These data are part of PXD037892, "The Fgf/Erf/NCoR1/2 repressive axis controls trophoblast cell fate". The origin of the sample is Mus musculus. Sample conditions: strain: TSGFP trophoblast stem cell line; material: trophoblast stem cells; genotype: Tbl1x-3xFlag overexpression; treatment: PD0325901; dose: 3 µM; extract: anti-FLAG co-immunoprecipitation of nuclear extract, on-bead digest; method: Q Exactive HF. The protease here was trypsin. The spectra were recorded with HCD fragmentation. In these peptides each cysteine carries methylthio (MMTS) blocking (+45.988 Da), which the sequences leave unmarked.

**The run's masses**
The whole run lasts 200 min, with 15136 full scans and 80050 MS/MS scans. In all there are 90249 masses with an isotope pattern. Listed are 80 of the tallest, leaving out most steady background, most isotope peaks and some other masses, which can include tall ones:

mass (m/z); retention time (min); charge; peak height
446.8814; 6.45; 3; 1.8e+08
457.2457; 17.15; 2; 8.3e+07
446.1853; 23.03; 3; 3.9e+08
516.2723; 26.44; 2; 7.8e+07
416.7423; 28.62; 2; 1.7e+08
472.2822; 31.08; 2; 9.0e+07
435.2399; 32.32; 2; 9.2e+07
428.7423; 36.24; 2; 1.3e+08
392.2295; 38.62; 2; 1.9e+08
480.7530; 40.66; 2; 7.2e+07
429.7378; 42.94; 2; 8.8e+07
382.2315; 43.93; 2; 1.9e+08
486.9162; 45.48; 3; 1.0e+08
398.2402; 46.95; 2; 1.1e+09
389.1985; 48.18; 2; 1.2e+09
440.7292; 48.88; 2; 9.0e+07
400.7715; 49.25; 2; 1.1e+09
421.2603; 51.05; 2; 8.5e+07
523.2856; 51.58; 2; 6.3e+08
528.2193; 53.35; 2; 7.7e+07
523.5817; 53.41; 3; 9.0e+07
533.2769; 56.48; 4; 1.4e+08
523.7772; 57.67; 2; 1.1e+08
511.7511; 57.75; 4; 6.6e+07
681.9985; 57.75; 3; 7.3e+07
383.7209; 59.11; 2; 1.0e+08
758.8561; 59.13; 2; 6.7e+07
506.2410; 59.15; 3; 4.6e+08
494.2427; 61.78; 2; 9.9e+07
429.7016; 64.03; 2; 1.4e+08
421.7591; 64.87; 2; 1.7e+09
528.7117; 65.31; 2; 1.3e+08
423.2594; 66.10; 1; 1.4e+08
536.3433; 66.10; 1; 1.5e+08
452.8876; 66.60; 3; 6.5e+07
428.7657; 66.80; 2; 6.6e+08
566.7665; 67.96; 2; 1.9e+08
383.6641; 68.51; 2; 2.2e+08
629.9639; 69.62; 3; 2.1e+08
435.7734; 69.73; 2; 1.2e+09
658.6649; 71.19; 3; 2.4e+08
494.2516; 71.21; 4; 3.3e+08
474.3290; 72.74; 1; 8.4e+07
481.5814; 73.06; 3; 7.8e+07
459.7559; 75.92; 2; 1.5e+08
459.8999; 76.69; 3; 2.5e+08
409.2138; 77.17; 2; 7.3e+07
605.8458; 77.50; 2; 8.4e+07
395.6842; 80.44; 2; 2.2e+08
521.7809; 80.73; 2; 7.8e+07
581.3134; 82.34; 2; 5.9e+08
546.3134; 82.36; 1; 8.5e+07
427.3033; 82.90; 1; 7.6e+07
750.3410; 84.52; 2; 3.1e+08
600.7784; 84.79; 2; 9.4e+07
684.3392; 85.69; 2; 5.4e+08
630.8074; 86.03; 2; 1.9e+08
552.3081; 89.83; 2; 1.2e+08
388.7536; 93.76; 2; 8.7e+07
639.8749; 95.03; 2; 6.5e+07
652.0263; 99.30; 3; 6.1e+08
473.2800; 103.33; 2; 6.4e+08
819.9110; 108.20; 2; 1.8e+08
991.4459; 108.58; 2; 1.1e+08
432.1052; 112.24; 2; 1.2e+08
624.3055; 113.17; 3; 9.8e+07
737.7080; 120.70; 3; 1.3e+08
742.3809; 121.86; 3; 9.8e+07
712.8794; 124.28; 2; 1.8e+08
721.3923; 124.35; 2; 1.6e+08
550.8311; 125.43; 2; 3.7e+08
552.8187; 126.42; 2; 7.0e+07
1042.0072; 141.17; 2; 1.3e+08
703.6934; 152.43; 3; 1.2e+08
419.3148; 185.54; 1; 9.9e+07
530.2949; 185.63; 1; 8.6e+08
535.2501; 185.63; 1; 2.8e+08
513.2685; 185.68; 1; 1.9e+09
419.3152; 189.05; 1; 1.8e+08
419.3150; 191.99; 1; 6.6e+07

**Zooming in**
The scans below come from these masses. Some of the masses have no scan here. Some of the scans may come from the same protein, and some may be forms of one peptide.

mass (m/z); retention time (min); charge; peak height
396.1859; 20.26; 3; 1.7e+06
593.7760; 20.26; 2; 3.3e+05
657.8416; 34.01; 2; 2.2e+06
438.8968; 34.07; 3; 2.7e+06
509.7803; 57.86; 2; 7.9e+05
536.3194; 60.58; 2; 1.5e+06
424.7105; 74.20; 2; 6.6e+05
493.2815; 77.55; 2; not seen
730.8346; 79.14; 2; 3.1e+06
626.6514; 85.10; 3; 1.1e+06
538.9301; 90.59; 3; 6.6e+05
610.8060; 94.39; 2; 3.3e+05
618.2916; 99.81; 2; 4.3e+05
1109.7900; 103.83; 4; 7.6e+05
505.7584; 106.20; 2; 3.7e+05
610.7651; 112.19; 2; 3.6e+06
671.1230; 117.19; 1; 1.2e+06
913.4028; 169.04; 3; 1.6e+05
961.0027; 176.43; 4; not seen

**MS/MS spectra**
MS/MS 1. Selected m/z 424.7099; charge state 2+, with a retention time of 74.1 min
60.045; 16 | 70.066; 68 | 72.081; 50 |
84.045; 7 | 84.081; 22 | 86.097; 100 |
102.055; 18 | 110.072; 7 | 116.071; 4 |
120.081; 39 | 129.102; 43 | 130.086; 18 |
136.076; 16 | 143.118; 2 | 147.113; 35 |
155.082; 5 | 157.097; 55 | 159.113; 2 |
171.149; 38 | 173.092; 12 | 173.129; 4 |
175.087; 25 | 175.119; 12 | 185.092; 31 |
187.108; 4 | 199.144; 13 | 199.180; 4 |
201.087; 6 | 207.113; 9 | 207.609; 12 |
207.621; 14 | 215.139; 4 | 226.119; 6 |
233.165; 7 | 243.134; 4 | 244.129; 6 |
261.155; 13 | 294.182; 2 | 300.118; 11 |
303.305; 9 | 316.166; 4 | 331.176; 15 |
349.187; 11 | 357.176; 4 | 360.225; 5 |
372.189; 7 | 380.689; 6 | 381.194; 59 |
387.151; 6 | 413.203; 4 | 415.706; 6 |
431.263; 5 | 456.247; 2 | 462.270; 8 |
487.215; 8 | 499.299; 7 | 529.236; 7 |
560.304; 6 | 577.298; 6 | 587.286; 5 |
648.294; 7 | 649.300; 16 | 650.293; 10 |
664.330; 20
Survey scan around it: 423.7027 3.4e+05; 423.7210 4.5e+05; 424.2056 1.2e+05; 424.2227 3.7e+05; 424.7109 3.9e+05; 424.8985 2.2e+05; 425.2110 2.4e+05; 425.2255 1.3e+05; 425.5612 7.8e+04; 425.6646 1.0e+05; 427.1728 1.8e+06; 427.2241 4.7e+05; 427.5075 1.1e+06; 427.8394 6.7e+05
Ions assigned: a1 = 60.045; P immonium = 70.066; L/I immonium = 86.097; a2 = 157.097; y1 = 175.119; b2 = 185.092; b3 = 300.118; y7-H2O(2+) = 372.189; y7(2+) = 381.194; b4 = 387.151; precursor-H2O(2+) = 415.706; y4 = 462.270; y6 = 664.330
Best match: SPDSSLSR 0.40

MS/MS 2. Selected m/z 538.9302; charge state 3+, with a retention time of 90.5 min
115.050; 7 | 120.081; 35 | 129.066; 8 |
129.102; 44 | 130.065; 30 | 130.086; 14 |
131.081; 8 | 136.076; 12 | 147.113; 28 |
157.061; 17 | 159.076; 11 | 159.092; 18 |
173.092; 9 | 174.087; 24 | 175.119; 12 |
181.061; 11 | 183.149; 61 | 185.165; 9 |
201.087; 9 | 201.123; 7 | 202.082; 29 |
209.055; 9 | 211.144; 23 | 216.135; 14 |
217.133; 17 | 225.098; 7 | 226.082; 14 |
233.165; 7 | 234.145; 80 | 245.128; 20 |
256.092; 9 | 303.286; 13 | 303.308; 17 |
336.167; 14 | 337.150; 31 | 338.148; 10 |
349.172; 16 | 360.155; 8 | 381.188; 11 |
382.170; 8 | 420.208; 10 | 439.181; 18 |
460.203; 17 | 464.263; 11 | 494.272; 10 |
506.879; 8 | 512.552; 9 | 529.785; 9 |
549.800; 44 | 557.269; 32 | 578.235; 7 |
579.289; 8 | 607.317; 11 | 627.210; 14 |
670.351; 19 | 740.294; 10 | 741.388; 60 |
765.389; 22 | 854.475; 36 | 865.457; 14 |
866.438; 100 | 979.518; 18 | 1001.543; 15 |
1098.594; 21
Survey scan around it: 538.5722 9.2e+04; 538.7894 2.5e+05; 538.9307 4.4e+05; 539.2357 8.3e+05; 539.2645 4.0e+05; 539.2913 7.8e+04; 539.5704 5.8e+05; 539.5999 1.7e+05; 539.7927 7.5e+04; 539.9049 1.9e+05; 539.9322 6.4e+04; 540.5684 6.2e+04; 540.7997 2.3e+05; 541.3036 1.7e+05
Ions assigned: F immonium = 120.081; y1-H2O = 129.102; y1-NH3 = 130.086; SA-CO internal = 131.081; y1 = 147.113; SA internal = 159.076; AE-CO internal = 173.092; a2 = 174.087; AE internal = 201.087; b2 = 202.082; y2-H2O = 216.135; PF-CO internal = 217.133; y2 = 234.145; PF internal = 245.128; b3-NH3 = 256.092; y3 = 349.172; DPF internal = 360.155; y4 = 420.208; y10(2+) = 549.800; y5 = 557.269; y11(2+) = 607.317; y6 = 670.351; y7 = 741.388; y8 = 854.475; y9 = 1001.543; y10 = 1098.594
Best match: NSAEDPFIAIHADSK 0.99

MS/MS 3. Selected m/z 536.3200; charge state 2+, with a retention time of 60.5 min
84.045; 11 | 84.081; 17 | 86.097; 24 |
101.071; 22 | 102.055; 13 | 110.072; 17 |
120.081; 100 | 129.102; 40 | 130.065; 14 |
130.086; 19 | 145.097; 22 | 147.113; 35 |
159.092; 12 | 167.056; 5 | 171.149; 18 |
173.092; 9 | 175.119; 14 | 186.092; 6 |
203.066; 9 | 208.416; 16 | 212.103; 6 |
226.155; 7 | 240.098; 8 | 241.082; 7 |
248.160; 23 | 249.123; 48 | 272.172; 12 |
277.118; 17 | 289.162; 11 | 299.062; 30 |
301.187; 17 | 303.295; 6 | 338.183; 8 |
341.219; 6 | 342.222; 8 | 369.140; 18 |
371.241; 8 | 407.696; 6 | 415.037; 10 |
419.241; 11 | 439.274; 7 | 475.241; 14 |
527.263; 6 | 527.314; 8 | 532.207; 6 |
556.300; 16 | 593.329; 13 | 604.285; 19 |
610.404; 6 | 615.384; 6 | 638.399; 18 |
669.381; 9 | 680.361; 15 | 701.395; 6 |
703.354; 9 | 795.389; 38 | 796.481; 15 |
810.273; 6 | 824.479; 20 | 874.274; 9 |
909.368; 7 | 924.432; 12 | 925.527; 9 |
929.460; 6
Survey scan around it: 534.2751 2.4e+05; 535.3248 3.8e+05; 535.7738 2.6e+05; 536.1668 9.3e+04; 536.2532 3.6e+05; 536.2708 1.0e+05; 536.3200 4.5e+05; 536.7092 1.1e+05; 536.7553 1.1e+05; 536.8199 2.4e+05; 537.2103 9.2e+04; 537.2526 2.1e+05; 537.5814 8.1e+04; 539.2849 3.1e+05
Ions assigned: K-NH3 immonium = 84.081; L/I immonium = 86.097; y1-H2O = 129.102; y1-NH3 = 130.086; y1 = 147.113; W immonium = 159.092; y2 = 248.160; b3 = 371.241; precursor-H2O(2+) = 527.314; a6 = 610.404; b6 = 638.399; y6 = 701.395; a7 = 796.481; b7 = 824.479; b8 = 925.527
Best match: LTRPGLWTK 0.70
Apparently also in the isolation window: FEDSPSYVK [z=2] - b2 = 277.118; y5 = 593.329; y6 = 680.361; y7 = 795.389; y8 = 924.432

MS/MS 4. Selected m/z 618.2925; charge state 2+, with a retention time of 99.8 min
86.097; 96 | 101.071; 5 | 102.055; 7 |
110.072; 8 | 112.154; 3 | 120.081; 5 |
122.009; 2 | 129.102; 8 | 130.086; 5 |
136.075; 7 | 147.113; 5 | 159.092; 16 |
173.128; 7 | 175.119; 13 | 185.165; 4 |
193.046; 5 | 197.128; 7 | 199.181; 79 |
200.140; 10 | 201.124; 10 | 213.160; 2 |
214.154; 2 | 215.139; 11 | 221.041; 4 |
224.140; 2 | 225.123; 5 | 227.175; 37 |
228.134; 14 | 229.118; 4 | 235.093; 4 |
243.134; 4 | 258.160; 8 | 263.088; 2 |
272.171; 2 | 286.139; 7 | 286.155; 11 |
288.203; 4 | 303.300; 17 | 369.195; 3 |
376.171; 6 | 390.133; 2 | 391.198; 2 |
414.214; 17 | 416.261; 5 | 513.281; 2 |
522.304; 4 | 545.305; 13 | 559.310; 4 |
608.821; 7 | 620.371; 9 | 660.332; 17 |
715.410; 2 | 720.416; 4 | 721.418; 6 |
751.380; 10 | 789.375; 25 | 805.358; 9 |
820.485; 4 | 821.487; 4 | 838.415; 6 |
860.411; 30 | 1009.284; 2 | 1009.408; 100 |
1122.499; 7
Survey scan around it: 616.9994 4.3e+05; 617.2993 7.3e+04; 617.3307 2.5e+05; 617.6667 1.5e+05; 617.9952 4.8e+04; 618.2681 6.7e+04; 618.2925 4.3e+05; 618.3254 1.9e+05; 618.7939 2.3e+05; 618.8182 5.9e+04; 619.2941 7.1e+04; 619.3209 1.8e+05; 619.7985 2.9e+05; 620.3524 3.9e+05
Ions assigned: L/I immonium = 86.097; Q immonium = 101.071; E immonium = 102.055; y1 = 175.119; CA-CO internal = 193.046; a2 = 199.181; CA internal = 221.041; b2 = 227.175; LC-CO internal = 235.093; LC internal = 263.088; y2 = 288.203; b3 = 376.171; y3 = 416.261; y4 = 545.305; y5 = 660.332; y6 = 789.375; y7 = 860.411; y8 = 1009.408; y9 = 1122.499
Best match: LLCAEDEQIR 0.99

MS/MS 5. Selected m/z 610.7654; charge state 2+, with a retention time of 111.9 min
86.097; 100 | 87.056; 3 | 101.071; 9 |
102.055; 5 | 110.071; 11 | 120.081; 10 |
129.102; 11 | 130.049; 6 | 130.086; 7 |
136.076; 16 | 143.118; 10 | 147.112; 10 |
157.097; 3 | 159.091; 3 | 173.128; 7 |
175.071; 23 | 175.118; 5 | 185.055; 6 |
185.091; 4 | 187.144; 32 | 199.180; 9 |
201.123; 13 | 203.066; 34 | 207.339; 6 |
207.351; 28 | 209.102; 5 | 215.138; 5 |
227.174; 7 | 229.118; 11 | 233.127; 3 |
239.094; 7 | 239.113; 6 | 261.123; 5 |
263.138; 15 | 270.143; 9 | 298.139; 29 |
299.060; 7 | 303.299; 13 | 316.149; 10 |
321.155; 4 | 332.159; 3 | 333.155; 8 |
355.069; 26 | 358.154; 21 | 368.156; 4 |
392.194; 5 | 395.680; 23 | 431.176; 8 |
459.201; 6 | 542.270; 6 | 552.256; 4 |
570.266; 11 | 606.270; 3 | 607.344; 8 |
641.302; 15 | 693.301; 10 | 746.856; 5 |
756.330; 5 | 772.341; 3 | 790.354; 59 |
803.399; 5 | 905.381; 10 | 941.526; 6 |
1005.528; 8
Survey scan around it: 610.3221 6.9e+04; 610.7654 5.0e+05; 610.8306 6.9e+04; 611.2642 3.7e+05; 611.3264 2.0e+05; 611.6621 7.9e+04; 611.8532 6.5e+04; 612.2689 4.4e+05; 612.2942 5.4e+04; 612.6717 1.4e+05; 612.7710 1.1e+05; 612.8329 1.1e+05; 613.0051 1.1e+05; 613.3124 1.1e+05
Ions assigned: nothing assigned
Best match: unidentified

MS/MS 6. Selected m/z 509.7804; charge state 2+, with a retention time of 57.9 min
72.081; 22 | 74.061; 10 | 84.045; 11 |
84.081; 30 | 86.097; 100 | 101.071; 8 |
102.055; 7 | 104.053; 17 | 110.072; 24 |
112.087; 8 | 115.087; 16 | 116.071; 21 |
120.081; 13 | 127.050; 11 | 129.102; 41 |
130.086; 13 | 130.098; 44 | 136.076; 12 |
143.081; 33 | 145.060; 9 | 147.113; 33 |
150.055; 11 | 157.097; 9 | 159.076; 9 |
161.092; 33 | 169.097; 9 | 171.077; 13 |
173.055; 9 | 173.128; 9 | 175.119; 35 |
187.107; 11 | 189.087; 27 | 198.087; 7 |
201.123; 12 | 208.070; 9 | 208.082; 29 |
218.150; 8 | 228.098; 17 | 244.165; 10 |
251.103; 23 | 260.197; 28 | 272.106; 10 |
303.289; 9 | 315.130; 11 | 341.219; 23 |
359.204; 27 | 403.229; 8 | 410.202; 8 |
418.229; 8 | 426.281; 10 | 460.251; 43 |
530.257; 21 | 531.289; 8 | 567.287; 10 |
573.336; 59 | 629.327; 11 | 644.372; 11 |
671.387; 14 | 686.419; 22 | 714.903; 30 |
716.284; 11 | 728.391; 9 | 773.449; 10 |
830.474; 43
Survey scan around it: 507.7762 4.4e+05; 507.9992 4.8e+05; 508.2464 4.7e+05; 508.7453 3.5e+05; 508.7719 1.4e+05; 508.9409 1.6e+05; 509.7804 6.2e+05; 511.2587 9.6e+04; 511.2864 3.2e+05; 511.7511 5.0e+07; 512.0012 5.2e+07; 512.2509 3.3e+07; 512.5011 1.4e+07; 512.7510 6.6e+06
Ions assigned: T immonium = 74.061; L/I immonium = 86.097; R-NH3 immonium = 112.087; a2 = 161.092; b2-H2O = 171.077; y1 = 175.119; b2 = 189.087; b3-H2O = 228.098; b4-H2O = 315.130; y3 = 359.204; y4 = 460.251; y5 = 573.336; y6 = 686.419; y7 = 773.449; y8 = 830.474
Best match: STGSLLTPSR 0.99

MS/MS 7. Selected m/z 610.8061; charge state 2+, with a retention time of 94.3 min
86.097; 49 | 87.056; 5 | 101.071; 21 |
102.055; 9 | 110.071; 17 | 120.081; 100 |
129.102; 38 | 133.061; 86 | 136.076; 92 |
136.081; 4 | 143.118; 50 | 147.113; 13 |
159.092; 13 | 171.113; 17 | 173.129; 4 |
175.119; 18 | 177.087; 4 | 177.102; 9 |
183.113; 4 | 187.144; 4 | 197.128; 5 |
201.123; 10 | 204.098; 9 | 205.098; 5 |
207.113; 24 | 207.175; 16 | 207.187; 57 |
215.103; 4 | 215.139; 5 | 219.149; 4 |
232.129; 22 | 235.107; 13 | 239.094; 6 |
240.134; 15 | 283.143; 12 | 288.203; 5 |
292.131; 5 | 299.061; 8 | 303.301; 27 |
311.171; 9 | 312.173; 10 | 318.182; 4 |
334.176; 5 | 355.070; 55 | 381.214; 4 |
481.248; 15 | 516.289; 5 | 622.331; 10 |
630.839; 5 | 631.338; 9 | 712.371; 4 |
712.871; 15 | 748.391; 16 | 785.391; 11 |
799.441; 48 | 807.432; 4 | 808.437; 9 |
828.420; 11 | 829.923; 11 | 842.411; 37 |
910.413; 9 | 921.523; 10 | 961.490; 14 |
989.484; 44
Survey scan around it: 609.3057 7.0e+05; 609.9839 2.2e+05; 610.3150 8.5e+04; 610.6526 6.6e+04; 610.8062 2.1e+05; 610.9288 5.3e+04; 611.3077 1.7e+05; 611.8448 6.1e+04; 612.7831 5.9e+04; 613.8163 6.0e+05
Ions assigned: L/I immonium = 86.097; N immonium = 87.056; H immonium = 110.071; F immonium = 120.081; y1 = 133.061; Y immonium = 136.076; a2 = 143.118; b2 = 171.113; SL-CO internal = 173.129; GF-CO internal = 177.102; SL-H2O internal = 183.113; SL internal = 201.123; GF internal = 205.098; y2-NH3 = 215.103; y2 = 232.129; LGY internal = 334.176; b7 = 622.331; b8 = 785.391; b9 = 842.411; a10 = 961.490; b10 = 989.484
Best match: VAGHSLGYGFVN 0.99

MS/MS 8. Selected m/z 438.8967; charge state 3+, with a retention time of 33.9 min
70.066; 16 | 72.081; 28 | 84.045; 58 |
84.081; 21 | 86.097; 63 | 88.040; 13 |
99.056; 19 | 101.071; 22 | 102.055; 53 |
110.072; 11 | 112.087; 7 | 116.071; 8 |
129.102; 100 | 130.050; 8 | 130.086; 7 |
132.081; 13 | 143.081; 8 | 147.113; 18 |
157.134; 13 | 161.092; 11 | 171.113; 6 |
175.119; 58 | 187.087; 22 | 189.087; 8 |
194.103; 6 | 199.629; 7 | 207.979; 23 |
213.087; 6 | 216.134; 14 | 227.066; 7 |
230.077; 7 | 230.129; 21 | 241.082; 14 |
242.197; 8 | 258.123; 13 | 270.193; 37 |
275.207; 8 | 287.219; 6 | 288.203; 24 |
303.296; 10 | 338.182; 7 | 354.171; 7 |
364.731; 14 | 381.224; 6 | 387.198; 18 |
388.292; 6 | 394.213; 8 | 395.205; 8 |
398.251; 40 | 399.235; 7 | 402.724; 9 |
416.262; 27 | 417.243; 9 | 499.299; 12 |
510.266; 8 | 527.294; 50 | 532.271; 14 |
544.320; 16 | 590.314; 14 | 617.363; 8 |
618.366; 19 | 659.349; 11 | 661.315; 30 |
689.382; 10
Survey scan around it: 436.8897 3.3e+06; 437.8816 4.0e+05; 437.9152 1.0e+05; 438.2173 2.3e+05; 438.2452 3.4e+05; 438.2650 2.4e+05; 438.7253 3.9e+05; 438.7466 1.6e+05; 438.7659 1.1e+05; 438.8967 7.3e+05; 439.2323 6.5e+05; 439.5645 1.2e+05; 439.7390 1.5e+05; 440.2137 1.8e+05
Ions assigned: E-H2O immonium = 84.045; L/I immonium = 86.097; D immonium = 88.040; Q immonium = 101.071; E immonium = 102.055; R-NH3 immonium = 112.087; y1 = 175.119; b3(2+) = 199.629; a2 = 242.197; b2 = 270.193; y2 = 288.203; b3-NH3 = 381.224; b3 = 398.251; y3-NH3 = 399.235; y3 = 416.262; a4 = 499.299; b4-NH3 = 510.266; b4 = 527.294; y4 = 544.320; y5 = 659.349
Best match: RLQEEDQQLR 0.99

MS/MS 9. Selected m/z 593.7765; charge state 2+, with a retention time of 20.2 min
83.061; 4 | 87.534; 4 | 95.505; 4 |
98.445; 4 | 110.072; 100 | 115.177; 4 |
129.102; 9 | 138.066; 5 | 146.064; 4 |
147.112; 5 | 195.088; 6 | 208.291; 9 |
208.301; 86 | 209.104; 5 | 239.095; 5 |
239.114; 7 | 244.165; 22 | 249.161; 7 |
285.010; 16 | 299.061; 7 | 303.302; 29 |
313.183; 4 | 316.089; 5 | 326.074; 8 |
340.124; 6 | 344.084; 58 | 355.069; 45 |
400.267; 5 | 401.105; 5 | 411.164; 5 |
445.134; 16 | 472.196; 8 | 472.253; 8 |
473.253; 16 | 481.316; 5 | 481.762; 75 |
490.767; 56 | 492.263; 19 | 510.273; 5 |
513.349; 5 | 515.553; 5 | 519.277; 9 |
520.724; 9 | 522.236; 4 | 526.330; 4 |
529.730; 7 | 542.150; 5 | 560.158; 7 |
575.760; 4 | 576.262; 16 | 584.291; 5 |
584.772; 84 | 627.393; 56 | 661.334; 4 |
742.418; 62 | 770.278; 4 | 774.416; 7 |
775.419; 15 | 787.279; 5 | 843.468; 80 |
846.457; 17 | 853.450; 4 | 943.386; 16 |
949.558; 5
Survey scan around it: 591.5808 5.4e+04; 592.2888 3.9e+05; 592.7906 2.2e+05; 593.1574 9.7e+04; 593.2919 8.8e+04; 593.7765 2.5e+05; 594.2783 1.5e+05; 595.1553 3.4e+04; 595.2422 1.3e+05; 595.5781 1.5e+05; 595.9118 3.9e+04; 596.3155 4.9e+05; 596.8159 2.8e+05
Ions assigned: H immonium = 110.072; y1-H2O = 129.102; y1 = 147.112; GH internal = 195.088; HT internal = 239.114; y2 = 244.165; a3 = 316.089; b3-H2O = 326.074; b3 = 344.084; y3 = 400.267; GHTN[+0.9840] internal = 411.164; b4 = 445.134; b8(2+) = 472.196; y8-H2O(2+) = 481.762; y8(2+) = 490.767; y9-H2O(2+) = 510.273; y4 = 513.349; y9(2+) = 519.277; b9(2+) = 520.724; b5-H2O = 542.150; b5 = 560.158; precursor-H2O(2+) = 584.772; y5 = 627.393; y6 = 742.418; b7 = 787.279; y7 = 843.468; b8 = 943.386
Best match: CGHTN[+0.9840]NLRPK 0.99

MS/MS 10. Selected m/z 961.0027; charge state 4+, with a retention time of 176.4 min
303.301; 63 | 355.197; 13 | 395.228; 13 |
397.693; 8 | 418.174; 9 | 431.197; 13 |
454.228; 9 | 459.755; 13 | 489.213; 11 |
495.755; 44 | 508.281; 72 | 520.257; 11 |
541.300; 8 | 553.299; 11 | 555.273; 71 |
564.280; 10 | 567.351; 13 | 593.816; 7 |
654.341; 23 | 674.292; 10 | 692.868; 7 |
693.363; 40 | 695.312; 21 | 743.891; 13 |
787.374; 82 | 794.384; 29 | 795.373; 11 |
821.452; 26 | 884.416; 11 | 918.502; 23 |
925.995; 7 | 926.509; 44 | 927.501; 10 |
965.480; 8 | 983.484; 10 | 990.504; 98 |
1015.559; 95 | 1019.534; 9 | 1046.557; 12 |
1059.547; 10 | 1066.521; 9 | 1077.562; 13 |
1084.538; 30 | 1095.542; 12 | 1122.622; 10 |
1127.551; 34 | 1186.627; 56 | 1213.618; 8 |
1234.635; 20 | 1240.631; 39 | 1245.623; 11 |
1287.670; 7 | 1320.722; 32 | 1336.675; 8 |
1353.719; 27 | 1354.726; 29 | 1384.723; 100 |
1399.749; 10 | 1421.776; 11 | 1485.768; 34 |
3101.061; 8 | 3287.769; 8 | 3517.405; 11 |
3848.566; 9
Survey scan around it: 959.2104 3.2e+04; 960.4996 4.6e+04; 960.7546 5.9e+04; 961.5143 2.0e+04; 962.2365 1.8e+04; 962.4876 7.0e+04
Ions assigned: b4-H2O = 355.197; y4-NH3 = 395.228; y9(2+) = 459.755; y10(2+) = 508.281; b6 = 541.300; y8 = 821.452; y9 = 918.502; y19(2+) = 925.995; y10 = 1015.559; y22(2+) = 1046.557; b13 = 1336.675; y14 = 1399.749
Best match: TASLPAIPN[+0.9840]PFPELTGAAPGSPPSVAPSSLPPPPSQPPAK 0.55

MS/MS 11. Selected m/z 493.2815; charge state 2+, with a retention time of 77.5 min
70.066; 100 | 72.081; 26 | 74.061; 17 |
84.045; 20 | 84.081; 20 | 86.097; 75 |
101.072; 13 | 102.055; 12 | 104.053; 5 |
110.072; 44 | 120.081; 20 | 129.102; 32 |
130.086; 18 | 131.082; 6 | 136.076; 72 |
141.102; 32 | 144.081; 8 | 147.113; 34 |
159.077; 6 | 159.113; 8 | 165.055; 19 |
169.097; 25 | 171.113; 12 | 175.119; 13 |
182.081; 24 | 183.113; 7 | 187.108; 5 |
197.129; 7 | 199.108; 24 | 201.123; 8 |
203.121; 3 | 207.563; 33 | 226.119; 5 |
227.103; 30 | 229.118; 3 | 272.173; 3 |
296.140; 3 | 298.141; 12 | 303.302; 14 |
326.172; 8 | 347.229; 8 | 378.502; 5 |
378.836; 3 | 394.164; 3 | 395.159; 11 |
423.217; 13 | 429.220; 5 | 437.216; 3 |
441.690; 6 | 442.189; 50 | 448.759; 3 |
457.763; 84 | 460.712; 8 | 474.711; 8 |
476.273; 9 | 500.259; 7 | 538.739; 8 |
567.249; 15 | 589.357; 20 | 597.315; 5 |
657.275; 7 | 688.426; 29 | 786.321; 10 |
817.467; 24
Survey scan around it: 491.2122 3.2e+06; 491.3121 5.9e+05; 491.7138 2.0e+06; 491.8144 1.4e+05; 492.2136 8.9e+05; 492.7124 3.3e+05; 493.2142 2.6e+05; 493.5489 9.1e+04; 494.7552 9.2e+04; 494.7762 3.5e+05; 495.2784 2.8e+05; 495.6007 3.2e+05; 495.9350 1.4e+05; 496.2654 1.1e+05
Ions assigned: P immonium = 70.066; V immonium = 72.081; E-H2O immonium = 84.045; K-NH3 immonium = 84.081; L/I immonium = 86.097; E immonium = 102.055; y1-H2O = 129.102; y1-NH3 = 130.086; a2 = 141.102; y1 = 147.113; b2 = 169.097; SL-H2O internal = 183.113; PE-CO internal = 199.108; SL internal = 201.123; PE internal = 227.103; EV internal = 229.118; b3 = 298.141; PEV internal = 326.172; y3 = 347.229; y8-H2O(2+) = 448.759; y8(2+) = 457.763; y4 = 476.273; y5 = 589.357; y6 = 688.426; y7 = 817.467
Best match: APEVIESLK 0.99

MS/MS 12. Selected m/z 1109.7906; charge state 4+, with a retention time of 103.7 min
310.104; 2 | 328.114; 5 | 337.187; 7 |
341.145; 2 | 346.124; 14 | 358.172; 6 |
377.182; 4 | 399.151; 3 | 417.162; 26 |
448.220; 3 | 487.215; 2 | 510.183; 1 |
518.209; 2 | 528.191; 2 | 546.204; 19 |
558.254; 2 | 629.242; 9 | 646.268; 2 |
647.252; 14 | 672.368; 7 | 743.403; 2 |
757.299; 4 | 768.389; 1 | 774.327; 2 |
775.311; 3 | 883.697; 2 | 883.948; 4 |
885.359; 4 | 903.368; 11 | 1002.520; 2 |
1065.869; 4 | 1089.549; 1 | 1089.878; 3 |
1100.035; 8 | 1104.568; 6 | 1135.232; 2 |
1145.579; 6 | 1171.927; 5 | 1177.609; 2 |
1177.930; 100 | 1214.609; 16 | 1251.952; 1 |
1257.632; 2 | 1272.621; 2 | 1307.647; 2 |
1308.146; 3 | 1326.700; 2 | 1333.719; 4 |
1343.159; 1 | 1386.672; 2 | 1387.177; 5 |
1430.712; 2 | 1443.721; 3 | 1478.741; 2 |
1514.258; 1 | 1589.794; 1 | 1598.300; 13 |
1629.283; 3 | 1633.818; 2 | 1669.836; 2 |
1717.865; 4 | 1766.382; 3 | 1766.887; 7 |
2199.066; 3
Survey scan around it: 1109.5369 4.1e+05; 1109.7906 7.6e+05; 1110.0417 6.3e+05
Ions assigned: nothing assigned
Best match: unidentified

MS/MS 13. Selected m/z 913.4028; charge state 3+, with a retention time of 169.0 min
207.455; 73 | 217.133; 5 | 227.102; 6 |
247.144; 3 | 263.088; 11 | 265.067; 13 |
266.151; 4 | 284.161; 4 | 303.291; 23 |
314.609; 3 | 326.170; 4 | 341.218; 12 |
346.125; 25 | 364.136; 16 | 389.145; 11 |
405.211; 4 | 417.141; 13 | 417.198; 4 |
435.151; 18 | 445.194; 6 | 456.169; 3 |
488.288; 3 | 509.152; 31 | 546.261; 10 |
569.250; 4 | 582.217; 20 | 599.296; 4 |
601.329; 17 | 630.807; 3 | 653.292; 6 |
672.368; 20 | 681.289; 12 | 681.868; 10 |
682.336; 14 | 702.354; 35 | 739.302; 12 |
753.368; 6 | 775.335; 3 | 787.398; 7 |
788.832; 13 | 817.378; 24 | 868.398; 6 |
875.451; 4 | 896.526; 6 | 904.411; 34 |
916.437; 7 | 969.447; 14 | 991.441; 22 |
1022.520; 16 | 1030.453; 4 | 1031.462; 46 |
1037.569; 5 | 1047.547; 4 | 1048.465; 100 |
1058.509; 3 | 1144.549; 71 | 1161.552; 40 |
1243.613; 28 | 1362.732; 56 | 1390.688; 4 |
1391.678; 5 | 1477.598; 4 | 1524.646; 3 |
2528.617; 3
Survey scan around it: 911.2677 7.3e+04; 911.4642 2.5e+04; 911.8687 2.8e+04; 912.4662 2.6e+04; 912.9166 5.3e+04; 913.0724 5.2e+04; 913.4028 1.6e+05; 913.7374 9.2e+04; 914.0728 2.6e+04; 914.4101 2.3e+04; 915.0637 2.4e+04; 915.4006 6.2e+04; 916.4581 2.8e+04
Ions assigned: nothing assigned
Best match: unidentified

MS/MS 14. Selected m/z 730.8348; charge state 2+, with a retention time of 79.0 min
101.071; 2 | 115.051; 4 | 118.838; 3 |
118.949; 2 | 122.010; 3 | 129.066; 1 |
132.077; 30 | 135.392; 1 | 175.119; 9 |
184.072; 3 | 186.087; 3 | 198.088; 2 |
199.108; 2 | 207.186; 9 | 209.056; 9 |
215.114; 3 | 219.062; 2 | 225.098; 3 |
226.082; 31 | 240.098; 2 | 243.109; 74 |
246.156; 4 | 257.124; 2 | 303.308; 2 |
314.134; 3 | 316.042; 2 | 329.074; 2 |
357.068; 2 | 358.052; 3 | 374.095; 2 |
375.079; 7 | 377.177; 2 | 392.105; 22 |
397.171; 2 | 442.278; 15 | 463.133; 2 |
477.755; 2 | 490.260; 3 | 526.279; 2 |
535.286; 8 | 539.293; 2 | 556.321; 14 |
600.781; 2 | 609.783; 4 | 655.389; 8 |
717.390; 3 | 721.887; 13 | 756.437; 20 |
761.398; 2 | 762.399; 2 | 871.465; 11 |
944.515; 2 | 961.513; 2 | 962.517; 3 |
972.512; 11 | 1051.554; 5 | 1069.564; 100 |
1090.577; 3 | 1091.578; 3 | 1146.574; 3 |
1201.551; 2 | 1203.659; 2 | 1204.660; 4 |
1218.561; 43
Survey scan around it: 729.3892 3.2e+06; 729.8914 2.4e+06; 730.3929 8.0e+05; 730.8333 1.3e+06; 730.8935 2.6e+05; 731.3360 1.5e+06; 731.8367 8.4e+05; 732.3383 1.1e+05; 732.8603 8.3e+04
Ions assigned: Q immonium = 101.071; y1 = 175.119; PT internal = 199.108; a2 = 215.114; b2-H2O = 225.098; b2-NH3 = 226.082; b2 = 243.109; y2 = 246.156; PTD internal = 314.134; b3-H2O = 374.095; b3-NH3 = 375.079; b3 = 392.105; y4 = 442.278; CPTD internal = 463.133; y9-H2O(2+) = 477.755; y10-H2O(2+) = 526.279; y10(2+) = 535.286; y5-NH3 = 539.293; y5 = 556.321; y11-H2O(2+) = 600.781; y11(2+) = 609.783; y6 = 655.389; y7 = 756.437; y8 = 871.465; y9 = 972.512; y10-H2O = 1051.554; y10 = 1069.564; y11 = 1218.561
Best match: NQCPTDTVNPVAR 0.99

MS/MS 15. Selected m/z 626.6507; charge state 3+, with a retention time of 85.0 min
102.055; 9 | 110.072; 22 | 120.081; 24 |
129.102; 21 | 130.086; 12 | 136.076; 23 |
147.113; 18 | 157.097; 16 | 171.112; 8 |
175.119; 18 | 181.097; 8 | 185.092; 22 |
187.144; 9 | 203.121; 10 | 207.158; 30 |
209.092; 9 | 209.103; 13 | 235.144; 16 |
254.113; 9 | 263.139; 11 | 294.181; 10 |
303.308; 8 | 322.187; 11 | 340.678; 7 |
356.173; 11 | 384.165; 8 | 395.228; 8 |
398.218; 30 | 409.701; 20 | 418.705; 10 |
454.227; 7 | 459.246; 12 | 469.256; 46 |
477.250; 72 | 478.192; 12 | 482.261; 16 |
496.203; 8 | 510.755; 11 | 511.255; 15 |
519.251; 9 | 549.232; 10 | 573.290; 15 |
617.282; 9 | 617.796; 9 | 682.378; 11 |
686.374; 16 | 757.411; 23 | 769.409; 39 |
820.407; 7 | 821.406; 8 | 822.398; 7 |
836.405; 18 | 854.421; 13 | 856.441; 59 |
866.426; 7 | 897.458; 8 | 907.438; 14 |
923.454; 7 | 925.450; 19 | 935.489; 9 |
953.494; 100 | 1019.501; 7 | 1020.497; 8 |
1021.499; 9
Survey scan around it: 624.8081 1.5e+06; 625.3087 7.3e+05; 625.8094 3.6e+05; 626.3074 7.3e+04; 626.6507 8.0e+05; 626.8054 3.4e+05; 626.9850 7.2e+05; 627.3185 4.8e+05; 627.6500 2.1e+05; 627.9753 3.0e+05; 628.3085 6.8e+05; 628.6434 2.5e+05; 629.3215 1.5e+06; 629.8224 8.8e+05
Ions assigned: H immonium = 110.072; F immonium = 120.081; y1-H2O = 129.102; y1-NH3 = 130.086; y1 = 147.113; PS-CO internal = 157.097; PS internal = 185.092; HA internal = 209.103; y2 = 294.181; b6(2+) = 340.678; FHA internal = 356.173; y3 = 395.228; b3 = 398.218; b8-H2O(2+) = 418.705; b9-H2O(2+) = 454.227; b4 = 469.256; y9(2+) = 477.250; y4 = 482.261; y6 = 682.378; y7 = 769.409; b8-H2O = 836.405; b8 = 854.421; y8 = 856.441; b17(2+) = 866.426; a9 = 897.458; b9-H2O = 907.438; b9 = 925.450; y9-H2O = 935.489; y9 = 953.494
Best match: IFHAPNSSAPSSSLSTFK 0.99

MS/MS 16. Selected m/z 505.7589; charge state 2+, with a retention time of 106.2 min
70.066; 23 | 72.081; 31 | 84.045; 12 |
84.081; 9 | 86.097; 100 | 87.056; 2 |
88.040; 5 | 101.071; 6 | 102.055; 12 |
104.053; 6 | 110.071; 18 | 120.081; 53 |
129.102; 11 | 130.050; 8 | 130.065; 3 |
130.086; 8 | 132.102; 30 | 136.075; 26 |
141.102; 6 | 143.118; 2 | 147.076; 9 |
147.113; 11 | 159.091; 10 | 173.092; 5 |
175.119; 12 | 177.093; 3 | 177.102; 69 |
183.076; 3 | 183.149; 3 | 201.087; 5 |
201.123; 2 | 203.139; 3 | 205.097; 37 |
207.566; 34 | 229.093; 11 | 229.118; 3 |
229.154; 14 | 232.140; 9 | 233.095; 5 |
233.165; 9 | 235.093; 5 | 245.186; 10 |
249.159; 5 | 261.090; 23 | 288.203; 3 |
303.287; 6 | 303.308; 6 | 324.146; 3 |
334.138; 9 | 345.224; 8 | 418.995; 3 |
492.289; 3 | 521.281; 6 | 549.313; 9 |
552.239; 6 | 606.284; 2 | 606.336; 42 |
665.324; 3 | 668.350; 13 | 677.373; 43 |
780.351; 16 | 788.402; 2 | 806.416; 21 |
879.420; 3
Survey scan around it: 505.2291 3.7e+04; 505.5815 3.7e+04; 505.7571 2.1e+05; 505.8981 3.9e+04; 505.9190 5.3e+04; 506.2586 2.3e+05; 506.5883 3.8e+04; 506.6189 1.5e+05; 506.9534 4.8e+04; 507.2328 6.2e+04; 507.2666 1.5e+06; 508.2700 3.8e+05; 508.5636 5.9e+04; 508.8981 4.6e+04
Ions assigned: E-H2O immonium = 84.045; L/I immonium = 86.097; E immonium = 102.055; F immonium = 120.081; EA-CO internal = 173.092; y1 = 175.119; a2 = 177.102; EA-H2O internal = 183.076; EA internal = 201.087; b2 = 205.097; y2 = 232.140; b3 = 334.138; y3 = 345.224; y4 = 492.289; y5 = 549.313; y6 = 606.336; y7 = 677.373; y8-H2O = 788.402; y8 = 806.416
Best match: GFEAGGFLGR 0.90

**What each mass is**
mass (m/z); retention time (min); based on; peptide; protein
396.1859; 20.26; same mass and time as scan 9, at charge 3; CGHTN[+0.9840]NLRPK; Uba52
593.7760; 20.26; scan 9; CGHTN[+0.9840]NLRPK; Uba52
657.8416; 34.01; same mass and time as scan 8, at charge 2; RLQEEDQQLR; Grb10
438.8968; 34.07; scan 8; RLQEEDQQLR; Grb10
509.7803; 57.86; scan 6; STGSLLTPSR; Arhgap21
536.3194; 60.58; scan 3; LTRPGLWTK (uncertain); Grb10, if the peptide is right
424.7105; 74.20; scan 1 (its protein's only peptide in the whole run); SPDSSLSR (only a guess); Uncharacterized protein (Q8C688), if the peptide is right (rests on one peptide)
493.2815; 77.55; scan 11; APEVIESLK; Sin3b
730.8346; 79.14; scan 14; NQCPTDTVNPVAR; Grb10
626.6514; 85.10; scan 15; IFHAPNSSAPSSSLSTFK; Adnp
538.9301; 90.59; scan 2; NSAEDPFIAIHADSK; Amy2a5
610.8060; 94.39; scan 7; VAGHSLGYGFVN; Elavl1
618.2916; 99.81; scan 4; LLCAEDEQIR; Grb10
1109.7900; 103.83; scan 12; unlabelled; -
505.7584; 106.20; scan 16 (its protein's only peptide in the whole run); GFEAGGFLGR; Kctd3 (rests on one peptide)
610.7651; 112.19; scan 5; unlabelled; -
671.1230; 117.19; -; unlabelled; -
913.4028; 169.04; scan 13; unlabelled; -
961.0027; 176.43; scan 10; TASLPAIPN[+0.9840]PFPELTGAAPGSPPSVAPSSLPPPPSQPPAK (uncertain); Grb10, if the peptide is right

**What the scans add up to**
- Scans 4, 8 and 14: 3 peptides of Growth factor receptor-bound protein 10 (Grb10, Q60760). These scans cover residues 66-75, 171-183 and 406-415 of its 621 residues. Scans 3 and 10 may belong here too.